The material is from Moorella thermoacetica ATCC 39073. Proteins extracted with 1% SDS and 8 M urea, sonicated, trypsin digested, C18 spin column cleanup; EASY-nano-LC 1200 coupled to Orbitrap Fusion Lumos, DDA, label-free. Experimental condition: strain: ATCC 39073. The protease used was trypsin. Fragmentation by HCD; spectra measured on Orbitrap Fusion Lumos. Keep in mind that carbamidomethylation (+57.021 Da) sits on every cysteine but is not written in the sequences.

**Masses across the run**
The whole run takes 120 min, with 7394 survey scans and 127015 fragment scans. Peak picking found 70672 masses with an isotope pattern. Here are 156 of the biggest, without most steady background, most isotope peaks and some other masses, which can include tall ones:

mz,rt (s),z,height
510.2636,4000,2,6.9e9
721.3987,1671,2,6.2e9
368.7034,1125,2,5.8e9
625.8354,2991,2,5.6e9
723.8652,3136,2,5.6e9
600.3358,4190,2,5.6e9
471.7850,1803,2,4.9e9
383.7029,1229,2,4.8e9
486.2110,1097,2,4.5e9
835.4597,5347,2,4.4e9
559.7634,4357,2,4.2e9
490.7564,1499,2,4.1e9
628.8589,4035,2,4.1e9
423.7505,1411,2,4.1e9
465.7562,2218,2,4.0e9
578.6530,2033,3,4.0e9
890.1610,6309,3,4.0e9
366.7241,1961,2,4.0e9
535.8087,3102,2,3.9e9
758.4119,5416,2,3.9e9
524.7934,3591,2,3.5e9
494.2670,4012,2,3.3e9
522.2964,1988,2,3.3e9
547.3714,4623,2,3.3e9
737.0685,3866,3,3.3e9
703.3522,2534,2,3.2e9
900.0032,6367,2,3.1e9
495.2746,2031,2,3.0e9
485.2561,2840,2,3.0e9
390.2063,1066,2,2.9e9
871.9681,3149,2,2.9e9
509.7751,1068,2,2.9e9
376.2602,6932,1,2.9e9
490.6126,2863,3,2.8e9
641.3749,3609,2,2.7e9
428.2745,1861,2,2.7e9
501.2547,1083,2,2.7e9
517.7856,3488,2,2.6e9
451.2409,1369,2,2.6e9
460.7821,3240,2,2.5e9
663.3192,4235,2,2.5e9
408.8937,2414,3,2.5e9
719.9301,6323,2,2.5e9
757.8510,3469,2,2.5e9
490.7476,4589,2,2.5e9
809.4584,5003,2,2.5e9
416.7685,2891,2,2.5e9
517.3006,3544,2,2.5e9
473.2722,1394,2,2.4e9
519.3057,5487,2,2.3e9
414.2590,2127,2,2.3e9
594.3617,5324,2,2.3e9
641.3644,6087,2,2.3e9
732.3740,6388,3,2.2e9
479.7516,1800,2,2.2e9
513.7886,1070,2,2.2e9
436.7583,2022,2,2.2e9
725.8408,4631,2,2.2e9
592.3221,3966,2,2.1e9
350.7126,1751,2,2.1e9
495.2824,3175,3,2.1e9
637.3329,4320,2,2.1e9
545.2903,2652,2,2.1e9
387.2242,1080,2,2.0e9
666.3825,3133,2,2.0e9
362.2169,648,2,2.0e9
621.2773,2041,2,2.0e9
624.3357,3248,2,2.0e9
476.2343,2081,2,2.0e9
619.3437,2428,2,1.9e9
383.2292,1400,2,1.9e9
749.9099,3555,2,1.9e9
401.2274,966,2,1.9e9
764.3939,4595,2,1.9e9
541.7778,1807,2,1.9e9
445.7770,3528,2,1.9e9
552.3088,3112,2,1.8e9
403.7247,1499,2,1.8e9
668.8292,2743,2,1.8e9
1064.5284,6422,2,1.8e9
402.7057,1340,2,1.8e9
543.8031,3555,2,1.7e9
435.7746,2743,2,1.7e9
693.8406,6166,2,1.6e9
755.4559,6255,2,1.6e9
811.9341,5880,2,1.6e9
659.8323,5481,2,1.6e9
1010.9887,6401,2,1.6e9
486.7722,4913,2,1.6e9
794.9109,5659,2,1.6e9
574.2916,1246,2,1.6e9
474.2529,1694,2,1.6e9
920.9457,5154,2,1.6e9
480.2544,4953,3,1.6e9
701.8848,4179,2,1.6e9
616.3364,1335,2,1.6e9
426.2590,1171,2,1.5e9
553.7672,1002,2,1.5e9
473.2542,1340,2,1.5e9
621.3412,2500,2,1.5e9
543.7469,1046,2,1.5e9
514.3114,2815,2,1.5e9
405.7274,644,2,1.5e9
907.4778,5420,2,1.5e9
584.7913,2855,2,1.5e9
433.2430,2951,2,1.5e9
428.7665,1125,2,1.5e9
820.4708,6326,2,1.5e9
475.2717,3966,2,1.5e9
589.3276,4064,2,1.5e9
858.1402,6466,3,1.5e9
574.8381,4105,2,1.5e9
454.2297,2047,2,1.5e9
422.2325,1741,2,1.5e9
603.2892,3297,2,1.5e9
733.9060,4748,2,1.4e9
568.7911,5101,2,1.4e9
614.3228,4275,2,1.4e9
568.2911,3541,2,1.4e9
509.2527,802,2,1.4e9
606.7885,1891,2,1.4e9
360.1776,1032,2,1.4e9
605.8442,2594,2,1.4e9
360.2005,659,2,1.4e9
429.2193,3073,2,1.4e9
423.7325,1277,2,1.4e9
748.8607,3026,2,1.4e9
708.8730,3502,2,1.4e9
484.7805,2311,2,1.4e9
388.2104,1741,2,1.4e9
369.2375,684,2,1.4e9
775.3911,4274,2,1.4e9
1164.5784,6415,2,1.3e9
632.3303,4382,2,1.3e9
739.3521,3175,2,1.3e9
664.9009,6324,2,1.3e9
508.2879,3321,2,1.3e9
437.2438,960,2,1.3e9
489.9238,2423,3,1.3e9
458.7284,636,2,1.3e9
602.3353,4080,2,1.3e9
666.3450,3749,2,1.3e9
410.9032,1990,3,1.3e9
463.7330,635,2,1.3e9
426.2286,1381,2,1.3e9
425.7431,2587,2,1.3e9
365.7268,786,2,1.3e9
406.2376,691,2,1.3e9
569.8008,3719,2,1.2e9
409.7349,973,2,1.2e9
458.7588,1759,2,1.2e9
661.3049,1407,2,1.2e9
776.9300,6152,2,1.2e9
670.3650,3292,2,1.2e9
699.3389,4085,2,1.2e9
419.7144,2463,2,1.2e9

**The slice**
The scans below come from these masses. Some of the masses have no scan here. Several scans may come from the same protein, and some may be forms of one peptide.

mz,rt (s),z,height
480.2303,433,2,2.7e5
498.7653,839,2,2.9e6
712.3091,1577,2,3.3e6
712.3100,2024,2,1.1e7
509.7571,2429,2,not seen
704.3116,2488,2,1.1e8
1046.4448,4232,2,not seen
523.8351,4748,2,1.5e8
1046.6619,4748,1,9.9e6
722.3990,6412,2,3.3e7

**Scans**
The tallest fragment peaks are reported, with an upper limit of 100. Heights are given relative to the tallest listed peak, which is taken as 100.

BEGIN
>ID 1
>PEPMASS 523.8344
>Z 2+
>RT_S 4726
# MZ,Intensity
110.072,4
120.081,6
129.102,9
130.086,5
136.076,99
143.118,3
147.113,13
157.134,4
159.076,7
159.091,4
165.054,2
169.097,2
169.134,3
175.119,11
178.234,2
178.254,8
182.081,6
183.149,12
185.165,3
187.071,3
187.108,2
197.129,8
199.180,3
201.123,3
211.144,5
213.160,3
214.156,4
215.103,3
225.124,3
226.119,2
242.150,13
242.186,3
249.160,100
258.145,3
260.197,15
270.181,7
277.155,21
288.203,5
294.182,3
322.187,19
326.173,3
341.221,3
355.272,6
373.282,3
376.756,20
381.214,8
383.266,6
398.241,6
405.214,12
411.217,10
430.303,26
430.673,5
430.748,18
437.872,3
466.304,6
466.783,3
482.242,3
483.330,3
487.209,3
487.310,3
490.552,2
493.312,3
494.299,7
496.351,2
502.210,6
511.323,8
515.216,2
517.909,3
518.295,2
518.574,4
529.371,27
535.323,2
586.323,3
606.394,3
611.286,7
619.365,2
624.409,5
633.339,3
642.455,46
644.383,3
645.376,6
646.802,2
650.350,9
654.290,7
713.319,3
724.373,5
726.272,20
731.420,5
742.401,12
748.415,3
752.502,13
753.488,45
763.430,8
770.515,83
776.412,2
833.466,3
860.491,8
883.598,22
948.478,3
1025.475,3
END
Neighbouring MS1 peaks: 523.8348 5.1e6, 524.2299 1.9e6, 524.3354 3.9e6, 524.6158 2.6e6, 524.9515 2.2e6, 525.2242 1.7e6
Peak identities:
ion	m/z
y1 +K	147.113
y2 +I	260.197
y3 +I	373.282
y4 +G	430.303
y5 +V	529.371
y6 +L	642.455
y7 +Q	770.515
y8 +L	883.598
b2 +YL	277.155
b3 +Q	405.214
b4 +L	518.295
y1-18	129.102
y1-17	130.086
y2-18	242.186
y3-18	355.272
y7-17	753.488
a2	249.160
int LV-28	185.165
int LV	213.160
int LQ-28	214.156
int LQ	242.150
int LVG	270.181
int QLV	341.221
int LVGI	383.266
int QLVG	398.241
imm. Y	136.076
Peptide candidates:
- YLQLVGIIK (0.99)
Protein: SLH domain-containing protein (Moth_0320, Q2RLN5)

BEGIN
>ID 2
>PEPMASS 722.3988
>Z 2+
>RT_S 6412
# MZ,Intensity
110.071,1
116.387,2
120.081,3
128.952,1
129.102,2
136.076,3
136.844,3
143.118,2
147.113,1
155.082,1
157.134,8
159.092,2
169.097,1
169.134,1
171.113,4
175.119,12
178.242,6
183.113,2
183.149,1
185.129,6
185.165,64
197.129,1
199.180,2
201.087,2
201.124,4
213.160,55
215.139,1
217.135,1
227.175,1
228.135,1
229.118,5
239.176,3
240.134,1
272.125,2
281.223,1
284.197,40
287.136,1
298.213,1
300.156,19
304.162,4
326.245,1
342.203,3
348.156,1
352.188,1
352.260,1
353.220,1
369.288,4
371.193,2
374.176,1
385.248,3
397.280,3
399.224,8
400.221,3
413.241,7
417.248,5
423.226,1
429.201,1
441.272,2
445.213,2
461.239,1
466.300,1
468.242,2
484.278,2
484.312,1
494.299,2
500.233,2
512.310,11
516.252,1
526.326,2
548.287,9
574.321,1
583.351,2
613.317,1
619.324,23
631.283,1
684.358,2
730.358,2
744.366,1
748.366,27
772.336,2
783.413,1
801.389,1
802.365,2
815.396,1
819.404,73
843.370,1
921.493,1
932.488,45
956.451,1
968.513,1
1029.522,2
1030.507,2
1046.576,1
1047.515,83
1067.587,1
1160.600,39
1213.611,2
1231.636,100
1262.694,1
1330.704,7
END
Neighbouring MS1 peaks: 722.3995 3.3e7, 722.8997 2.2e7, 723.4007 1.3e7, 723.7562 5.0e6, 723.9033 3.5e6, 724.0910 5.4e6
Peak identities:
ion	m/z
y1 +R	175.119
y2 +E	304.162
y3 +L	417.248
y4 +M	548.287
y5 +A	619.324
y6 +E	748.366
y7 +A	819.404
y8 +I	932.488
y9 +D	1047.515
y10 +L	1160.600
y11 +A	1231.636
y12 +V	1330.704
b2 +IV	213.160
b3 +A	284.197
b4 +L	397.280
b5 +D	512.310
y2-17	287.136
y3-17	400.221
y6-18	730.358
y7-18	801.389
b5-18	494.299
a2	185.165
a4	369.288
a5	484.312
int VA-28	143.118
int AL-28	157.134
int VA	171.113
int AL	185.129
int AE	201.087
int LD-28	201.124
int LD	229.118
int AEA	272.125
int ALD	300.156
int LDI	342.203
int MLE	374.176
int VALD	399.224
int ALDI	413.241
int DIAE	429.201
int EAML	445.213
Peptide candidates:
- IVALDIAEAMLER (0.99)
Protein: UbiE/COQ5 methyltransferase (Moth_1443, Q2RII5)

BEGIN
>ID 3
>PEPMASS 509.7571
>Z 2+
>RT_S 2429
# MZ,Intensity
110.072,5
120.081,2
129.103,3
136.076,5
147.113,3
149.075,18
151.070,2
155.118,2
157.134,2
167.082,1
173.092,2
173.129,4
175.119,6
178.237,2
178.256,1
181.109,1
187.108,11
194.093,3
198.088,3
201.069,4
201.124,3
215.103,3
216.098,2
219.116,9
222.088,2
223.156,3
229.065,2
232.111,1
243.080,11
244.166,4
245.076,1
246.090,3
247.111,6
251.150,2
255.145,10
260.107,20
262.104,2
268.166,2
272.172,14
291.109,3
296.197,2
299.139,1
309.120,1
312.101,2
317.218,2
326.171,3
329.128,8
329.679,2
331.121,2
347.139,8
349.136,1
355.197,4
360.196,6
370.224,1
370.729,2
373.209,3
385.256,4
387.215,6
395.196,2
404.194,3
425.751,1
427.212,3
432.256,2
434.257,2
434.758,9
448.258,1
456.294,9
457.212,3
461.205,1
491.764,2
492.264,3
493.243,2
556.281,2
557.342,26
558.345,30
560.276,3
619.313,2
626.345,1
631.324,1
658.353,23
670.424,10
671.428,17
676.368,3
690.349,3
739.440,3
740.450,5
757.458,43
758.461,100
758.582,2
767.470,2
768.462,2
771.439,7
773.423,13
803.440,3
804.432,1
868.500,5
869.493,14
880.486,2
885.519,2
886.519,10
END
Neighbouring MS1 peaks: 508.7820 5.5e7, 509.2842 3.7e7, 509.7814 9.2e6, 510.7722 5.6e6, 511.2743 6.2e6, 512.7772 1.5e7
Peak identities: no assignments
Peptide candidates: no reliable match
Some peaks fit a peptide that may have been co-isolated: MQSITAIPR (2+, m/z 508.78): y1 175.119, b2 260.107, y2 272.172, b3 347.139, y3 385.256, y4 456.294, y5 557.342, y6 670.424, y7 757.458, y8 885.519

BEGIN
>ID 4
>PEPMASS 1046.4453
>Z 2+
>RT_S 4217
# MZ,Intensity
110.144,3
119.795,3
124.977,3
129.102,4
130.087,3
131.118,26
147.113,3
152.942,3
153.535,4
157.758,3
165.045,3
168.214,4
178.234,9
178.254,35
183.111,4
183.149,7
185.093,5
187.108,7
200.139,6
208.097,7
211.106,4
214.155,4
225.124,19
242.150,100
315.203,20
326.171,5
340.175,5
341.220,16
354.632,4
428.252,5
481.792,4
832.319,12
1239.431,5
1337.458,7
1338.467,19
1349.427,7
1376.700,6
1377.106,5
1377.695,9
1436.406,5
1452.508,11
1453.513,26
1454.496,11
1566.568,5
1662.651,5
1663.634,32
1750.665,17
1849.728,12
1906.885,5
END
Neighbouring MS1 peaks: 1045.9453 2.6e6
Peak identities: no assignments
Peptide candidates: no confident match

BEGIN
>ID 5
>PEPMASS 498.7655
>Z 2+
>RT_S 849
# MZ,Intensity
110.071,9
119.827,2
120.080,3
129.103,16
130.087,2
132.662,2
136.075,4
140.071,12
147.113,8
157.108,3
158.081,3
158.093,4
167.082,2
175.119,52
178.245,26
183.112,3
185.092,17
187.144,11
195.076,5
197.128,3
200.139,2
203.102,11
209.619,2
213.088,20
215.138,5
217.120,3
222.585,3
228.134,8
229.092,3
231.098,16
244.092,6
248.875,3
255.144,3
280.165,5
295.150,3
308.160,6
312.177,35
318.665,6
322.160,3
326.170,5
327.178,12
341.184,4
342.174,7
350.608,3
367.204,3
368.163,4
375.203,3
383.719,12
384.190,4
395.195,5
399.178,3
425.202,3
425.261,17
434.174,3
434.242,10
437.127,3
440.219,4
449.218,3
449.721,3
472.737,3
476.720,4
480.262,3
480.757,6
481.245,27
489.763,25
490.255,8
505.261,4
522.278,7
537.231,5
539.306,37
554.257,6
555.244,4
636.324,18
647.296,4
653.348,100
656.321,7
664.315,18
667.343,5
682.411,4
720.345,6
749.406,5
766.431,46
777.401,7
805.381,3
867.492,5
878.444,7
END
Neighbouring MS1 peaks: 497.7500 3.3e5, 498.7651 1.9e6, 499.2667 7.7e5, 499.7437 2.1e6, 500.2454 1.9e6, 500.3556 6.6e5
Peak identities:
ion	m/z
y1 +R	175.119
y2 +H	312.177
y3 +L	425.261
y4 +N	539.306
y5 +N	653.348
y5^2	327.178
y6 +I	766.431
y6^2	383.719
y7^2 +T	434.242
b2 +ET	231.098
y1-18	157.108
y1-17	158.093
y2-17	295.150
y4-17	522.278
y5-17	636.324
y5-17^2	318.665
y6-17	749.406
y6-17^2	375.203
b2-18	213.088
b3-18	326.170
b4-18	440.219
b5-18	554.257
b5-17	555.244
b6-18	667.343
b7-17	805.381
a2	203.102
parent-18^2	489.763
parent-17^2	490.255
int TI-28	187.144
int TI-18	197.128
int IN-28	200.139
int TI	215.138
int IN	228.134
int NN	229.092
imm. H	110.071
Peptide candidates:
- ETINNLHR (0.99)
Protein: UbiE/COQ5 methyltransferase (Moth_1443, Q2RII5)

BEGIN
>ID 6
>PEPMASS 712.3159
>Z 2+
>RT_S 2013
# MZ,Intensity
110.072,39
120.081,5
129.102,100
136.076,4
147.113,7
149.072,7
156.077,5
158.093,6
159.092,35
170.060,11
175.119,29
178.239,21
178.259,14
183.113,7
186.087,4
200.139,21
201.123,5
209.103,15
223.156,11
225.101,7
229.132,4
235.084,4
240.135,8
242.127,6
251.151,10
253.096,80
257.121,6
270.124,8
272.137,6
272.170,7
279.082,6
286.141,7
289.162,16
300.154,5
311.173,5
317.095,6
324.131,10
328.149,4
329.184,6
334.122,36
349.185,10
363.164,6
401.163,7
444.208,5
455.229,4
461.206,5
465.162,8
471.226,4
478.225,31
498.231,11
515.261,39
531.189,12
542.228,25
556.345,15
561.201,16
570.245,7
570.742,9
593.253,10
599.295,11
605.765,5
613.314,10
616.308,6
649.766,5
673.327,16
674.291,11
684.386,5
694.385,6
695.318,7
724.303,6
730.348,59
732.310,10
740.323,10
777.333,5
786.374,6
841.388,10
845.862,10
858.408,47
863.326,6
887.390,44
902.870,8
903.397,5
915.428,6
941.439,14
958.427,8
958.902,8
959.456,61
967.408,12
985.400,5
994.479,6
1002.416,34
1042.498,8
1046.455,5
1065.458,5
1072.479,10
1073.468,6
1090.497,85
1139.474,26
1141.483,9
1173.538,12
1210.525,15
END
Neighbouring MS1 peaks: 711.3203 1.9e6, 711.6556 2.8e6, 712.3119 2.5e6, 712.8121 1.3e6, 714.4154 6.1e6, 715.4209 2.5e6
Peak identities:
ion	m/z
y1 +R	175.119
y2 +N	289.162
y4 +PE	515.261
y5 +T	616.308
y6 +G	673.327
y7 +G	730.348
y8 +Q	858.408
y9 +T	959.456
y10 +M	1090.497
b2 +WM[+15.9949]	334.122
b3 +M	465.162
y1-17	158.093
y2-17	272.137
y4-17	498.231
y8-17	841.388
y9-18	941.439
y9-18^2	471.226
y10-18	1072.479
y10-17	1073.468
y11-64	1173.538
b2-64	270.124
b3-64	401.163
int TPE	328.149
imm. W	159.092
Peptide candidates:
- WM[+15.9949]MTQGGTPENR (0.90)
Protein: SLH domain-containing protein (Moth_0320, Q2RLN5)

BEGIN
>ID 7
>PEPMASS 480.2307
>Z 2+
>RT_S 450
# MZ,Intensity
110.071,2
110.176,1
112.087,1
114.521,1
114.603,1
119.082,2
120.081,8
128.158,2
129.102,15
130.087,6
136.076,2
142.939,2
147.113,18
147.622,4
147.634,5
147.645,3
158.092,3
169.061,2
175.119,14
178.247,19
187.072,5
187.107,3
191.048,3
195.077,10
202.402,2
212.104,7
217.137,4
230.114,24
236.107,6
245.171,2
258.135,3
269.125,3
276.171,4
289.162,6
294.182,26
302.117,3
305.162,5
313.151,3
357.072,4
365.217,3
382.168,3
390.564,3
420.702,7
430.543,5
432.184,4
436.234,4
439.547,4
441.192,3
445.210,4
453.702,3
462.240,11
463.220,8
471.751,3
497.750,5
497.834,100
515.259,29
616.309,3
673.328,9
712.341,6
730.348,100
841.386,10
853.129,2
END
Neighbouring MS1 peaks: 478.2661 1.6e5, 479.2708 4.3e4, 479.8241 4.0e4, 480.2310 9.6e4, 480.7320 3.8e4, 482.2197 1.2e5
Relative to scan 6, this peptide measures about 464.17 Da lighter. The peaks in common include scan 6's y1, y2, y4, y5, y6 and y7.
Peak identities:
ion	m/z
y1 +R	175.119
y2 +N	289.162
y4 +PE	515.259
y4^2	258.135
y5 +T	616.309
y6 +G	673.328
y7 +G	730.348
b2 +TQ	230.114
y1-17	158.092
y7-18	712.341
y8-17	841.386
y8-18^2	420.702
b2-18	212.104
b3-18	269.125
int GGTP	313.151
imm. R-17	112.087
Peptide candidates:
- TQGGTPENR (0.99)
Protein: SLH domain-containing protein (Moth_0320, Q2RLN5)

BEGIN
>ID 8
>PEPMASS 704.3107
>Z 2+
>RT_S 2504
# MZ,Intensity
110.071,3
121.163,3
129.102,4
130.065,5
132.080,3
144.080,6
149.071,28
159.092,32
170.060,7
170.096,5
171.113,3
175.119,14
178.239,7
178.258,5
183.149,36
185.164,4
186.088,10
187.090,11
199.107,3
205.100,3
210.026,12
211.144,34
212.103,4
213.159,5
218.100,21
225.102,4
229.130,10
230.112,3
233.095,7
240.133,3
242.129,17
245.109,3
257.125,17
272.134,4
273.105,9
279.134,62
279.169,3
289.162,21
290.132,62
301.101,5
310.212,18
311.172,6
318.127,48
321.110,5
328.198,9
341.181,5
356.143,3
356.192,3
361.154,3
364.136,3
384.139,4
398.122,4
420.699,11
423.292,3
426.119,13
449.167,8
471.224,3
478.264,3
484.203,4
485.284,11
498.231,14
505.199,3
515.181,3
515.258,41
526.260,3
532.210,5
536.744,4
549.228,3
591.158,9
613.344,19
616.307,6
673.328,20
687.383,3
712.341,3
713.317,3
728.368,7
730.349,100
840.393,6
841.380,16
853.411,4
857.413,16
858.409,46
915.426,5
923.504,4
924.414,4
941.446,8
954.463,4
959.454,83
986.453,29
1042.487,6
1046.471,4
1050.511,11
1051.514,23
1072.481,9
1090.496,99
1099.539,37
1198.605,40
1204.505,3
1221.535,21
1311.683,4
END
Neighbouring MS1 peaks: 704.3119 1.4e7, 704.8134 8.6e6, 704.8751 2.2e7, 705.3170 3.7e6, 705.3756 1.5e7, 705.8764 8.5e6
Compared with scan 6, the neutral mass is about 16.01 Da lighter. The peaks in common include that scan's y2, y4, y5, y6, y7, y8, y9 and y10.
Peak identities:
ion	m/z
y1 +R	175.119
y2 +N	289.162
y4 +PE	515.258
y5 +T	616.307
y6 +G	673.328
y7 +G	730.349
y8 +Q	858.409
y9 +T	959.454
y10 +M	1090.496
y11 +M	1221.535
b2 +WM	318.127
b3 +M	449.167
y2-17	272.134
y4-17	498.231
y7-18	712.341
y7-17	713.317
y8-18	840.393
y8-17	841.380
y8-18^2	420.699
y9-18	941.446
y9-18^2	471.224
y10-18	1072.481
y10-18^2	536.744
y11-17	1204.505
b4-18	532.210
a2	290.132
int TP-28	171.113
int TP	199.107
int MT-28	205.100
int TQ-18	212.103
int TQ	230.112
int MT	233.095
int MTQ	361.154
int MMT	364.136
imm. W	159.092
Peptide candidates:
- WMMTQGGTPENR (0.99)
Protein: SLH domain-containing protein (Moth_0320, Q2RLN5)
Further peaks fit a co-eluting peptide: AGGAVPTAYDQIDK (2+, m/z 703.35): b3 186.088, b4 257.125, b5 356.192, y9 1050.511

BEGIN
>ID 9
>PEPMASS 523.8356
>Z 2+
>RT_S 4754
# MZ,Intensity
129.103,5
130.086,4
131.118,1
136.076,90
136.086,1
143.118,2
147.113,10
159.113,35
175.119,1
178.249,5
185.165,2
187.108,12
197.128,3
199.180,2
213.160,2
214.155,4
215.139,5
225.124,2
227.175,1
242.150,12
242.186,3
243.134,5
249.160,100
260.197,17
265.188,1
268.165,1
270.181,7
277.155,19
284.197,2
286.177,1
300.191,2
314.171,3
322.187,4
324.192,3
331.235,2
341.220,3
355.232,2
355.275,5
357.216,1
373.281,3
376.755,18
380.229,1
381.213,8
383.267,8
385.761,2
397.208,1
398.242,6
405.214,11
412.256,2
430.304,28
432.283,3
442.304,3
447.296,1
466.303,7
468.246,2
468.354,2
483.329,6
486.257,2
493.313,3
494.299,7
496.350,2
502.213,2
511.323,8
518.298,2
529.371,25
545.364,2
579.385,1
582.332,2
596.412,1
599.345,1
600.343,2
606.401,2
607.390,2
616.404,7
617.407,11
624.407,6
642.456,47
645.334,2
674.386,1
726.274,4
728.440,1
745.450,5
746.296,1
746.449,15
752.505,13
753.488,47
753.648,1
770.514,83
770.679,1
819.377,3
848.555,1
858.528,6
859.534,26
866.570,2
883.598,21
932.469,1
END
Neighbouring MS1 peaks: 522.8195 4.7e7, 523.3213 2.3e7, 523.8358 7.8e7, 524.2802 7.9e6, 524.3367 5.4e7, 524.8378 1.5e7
Same precursor as scan 1 and at about the same time. Recurring here: that scan's y1, y2, y3, y4, y5, y6, y7 and y8.
Peak identities:
ion	m/z
y1 +K	147.113
y2 +I	260.197
y3 +I	373.281
y4 +G	430.304
y5 +V	529.371
y5^2	265.188
y6 +L	642.456
y7 +Q	770.514
y7^2	385.761
y8 +L	883.598
y8^2	442.304
b2 +YL	277.155
b3 +Q	405.214
b4 +L	518.298
b6 +VG	674.386
y1-18	129.103
y1-17	130.086
y2-18	242.186
y7-17	753.488
y8-17	866.570
b5-17	600.343
a2	249.160
int LV-28	185.165
int II-28	199.180
int LV	213.160
int LQ-28	214.155
int II	227.175
int LQ	242.150
int LVG	270.181
int GII	284.197
int QLV	341.220
int LQL	355.232
int LVGI	383.267
int QLVG	398.242
imm. Y	136.076
Peptide candidates:
- YLQLVGIIK (0.99)
Protein: SLH domain-containing protein (Moth_0320, Q2RLN5)
Further peaks fit a co-eluting peptide: SVLEALTAIK (2+, m/z 522.82): b2 187.108, b3 300.191, y3 331.235, y4 432.283, y5 545.364, y6 616.404, y7 745.450, y8 858.528

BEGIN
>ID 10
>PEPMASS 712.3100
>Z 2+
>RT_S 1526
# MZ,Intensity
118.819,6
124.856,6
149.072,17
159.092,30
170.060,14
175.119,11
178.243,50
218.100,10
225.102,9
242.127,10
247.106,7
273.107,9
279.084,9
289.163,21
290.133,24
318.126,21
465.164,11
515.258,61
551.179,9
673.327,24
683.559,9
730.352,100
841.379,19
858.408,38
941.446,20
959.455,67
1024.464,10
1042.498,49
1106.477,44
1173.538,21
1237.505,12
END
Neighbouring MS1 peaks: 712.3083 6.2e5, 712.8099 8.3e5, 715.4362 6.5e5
Same precursor as scan 6, but 8 min earlier. A modification may sit on another residue here, which would move the fragments between the two sites. The peaks in common include that scan's b3, y1, y2, y4, y6, y7, y8 and y9.
Peak identities:
ion	m/z
y1 +R	175.119
y2 +N	289.163
y4 +PE	515.258
y6 +GT	673.327
y7 +G	730.352
y8 +Q	858.408
y9 +T	959.455
b2 +WM	318.126
b3 +M[+15.9949]	465.164
y8-17	841.379
y9-18	941.446
y10-64	1042.498
y11-64	1173.538
a2	290.133
int MM[+15.9949]	279.084
imm. W	159.092
Peptide candidates:
- WMM[+15.9949]TQGGTPENR (0.99)
Protein: SLH domain-containing protein (Moth_0320, Q2RLN5)

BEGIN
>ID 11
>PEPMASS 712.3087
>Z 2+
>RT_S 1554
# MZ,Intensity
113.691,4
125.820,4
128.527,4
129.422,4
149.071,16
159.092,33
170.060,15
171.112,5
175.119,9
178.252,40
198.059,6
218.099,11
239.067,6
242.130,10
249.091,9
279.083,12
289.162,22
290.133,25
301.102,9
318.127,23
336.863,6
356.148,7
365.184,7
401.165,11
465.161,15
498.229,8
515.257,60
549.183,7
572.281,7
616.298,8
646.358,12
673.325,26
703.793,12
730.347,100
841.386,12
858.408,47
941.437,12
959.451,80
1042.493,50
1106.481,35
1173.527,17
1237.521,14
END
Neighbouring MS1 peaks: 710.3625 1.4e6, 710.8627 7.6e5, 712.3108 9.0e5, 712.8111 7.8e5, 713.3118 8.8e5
Same precursor as scan 10 and at about the same time. The peaks in common include that scan's b3, y1, y2, y4, y6, y7, y8 and y9.
Peak identities:
ion	m/z
y1 +R	175.119
y2 +N	289.162
y4 +PE	515.257
y5 +T	616.298
y6 +G	673.325
y7 +G	730.347
y8 +Q	858.408
y9 +T	959.451
y10 +M[+15.9949]	1106.481
y11 +M	1237.521
b2 +WM	318.127
b3 +M[+15.9949]	465.161
y4-17	498.229
y8-17	841.386
y9-18	941.437
y10-64	1042.493
y11-64	1173.527
b3-64	401.165
a2	290.133
parent-17^2	703.793
int M[+15.9949]T	249.091
int MM[+15.9949]	279.083
imm. W	159.092
Peptide candidates:
- WMM[+15.9949]TQGGTPENR (0.99)
Protein: SLH domain-containing protein (Moth_0320, Q2RLN5)

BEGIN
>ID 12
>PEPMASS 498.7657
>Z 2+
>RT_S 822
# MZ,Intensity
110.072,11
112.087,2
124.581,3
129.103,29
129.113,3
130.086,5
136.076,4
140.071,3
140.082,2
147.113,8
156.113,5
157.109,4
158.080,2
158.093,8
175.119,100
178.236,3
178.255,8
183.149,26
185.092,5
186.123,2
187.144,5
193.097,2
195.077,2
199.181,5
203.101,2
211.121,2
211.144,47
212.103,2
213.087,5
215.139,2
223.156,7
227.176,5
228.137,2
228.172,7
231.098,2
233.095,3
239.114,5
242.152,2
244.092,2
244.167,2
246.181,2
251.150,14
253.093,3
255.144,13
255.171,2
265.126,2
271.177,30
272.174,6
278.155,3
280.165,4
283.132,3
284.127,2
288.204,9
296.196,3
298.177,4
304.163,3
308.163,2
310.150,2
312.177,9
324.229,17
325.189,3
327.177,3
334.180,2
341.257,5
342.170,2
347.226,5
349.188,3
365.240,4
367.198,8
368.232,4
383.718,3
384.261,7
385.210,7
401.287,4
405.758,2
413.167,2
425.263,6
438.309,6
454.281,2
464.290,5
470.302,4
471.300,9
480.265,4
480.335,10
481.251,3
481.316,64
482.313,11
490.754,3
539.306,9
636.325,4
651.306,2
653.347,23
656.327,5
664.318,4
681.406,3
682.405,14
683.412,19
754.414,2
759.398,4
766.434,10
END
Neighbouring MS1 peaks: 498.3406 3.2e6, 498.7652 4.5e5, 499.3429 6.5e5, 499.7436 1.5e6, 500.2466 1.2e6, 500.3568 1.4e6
Same precursor as scan 5 and at about the same time. Shared peaks include that scan's y1, y2, y3, y4, y5, y5^2, y6 and y6^2.
Peak identities:
ion	m/z
y1 +R	175.119
y2 +H	312.177
y3 +L	425.263
y4 +N	539.306
y5 +N	653.347
y5^2	327.177
y6 +I	766.434
y6^2	383.718
b2 +ET	231.098
y1-18	157.109
y1-17	158.093
y5-17	636.325
b2-18	213.087
a2	203.101
imm. H	110.072
imm. R-17	112.087
imm. R	129.113
Peptide candidates:
- ETINNLHR (0.99)
Protein: UbiE/COQ5 methyltransferase (Moth_1443, Q2RII5)

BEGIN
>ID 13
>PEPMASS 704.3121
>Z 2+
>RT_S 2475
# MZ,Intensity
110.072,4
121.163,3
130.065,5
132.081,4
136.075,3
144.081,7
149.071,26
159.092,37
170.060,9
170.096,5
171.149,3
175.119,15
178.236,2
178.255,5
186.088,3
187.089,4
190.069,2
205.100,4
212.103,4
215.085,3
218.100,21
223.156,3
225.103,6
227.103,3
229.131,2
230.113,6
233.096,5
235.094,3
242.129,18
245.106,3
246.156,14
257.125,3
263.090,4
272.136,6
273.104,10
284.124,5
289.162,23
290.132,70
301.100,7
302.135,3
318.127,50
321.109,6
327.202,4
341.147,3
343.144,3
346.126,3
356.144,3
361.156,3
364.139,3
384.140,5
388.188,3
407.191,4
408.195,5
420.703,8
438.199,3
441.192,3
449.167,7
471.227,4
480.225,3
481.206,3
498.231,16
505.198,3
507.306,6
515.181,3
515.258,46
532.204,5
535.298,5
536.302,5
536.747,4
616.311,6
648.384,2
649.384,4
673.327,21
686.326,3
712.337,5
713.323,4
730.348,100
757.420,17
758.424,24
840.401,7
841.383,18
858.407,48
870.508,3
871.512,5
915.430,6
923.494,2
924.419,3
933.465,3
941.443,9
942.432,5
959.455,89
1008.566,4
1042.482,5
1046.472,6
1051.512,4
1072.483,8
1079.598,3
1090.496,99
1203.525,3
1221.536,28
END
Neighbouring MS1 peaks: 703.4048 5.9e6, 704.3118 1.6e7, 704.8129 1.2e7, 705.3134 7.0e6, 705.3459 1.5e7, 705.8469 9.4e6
The same precursor as scan 8 and at about the same time. The peaks in common include scan 8's y4, y5, y6, y7, y8, y9, y10 and y11.
Peak identities:
ion	m/z
y1 +R	175.119
y2 +N	289.162
y4 +PE	515.258
y5 +T	616.311
y6 +G	673.327
y7 +G	730.348
y8 +Q	858.407
y9 +T	959.455
y10 +M	1090.496
y11 +M	1221.536
b2 +WM	318.127
b3 +M	449.167
y2-17	272.136
y4-17	498.231
y7-18	712.337
y7-17	713.323
y8-18	840.401
y8-17	841.383
y8-18^2	420.703
y9-18	941.443
y9-17	942.432
y9-18^2	471.227
y10-18	1072.483
y10-18^2	536.747
y11-18	1203.525
b4-18	532.204
a2	290.132
int QG	186.088
int MT-28	205.100
int TQ-18	212.103
int MT-18	215.085
int PE	227.103
int TQ	230.113
int MT	233.096
int MM-28	235.094
int MM	263.090
int PEN	341.147
int MTQ-18	343.144
int MMT-18	346.126
int MTQ	361.156
int MMT	364.139
imm. W	159.092
Peptide candidates:
- WMMTQGGTPENR (0.99)
Protein: SLH domain-containing protein (Moth_0320, Q2RLN5)

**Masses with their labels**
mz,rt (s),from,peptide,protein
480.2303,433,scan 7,TQGGTPENR,SLH domain-containing protein (Q2RLN5)
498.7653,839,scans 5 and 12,ETINNLHR,UbiE/COQ5 methyltransferase (Q2RII5)
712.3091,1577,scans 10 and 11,WMM[+15.9949]TQGGTPENR,SLH domain-containing protein (Q2RLN5)
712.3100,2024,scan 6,WM[+15.9949]MTQGGTPENR,SLH domain-containing protein (Q2RLN5)
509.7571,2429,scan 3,unassigned,-
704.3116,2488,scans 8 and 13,WMMTQGGTPENR,SLH domain-containing protein (Q2RLN5)
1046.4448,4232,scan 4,unassigned,-
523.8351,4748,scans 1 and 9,YLQLVGIIK,SLH domain-containing protein (Q2RLN5)
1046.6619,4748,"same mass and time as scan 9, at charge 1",YLQLVGIIK,SLH domain-containing protein (Q2RLN5)
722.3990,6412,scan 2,IVALDIAEAMLER,UbiE/COQ5 methyltransferase (Q2RII5)

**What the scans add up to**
- Scans 1, 6, 7, 8, 9, 10, 11 and 13: 3 peptides of SLH domain-containing protein (Moth_0320, Q2RLN5). These scans cover residues 307-318 and 322-330 of its 330 residues.
- Scans 2, 5 and 12: 2 peptides of UbiE/COQ5 methyltransferase (Moth_1443, Q2RII5). These scans cover residues 66-78 and 146-153 of its 201 residues.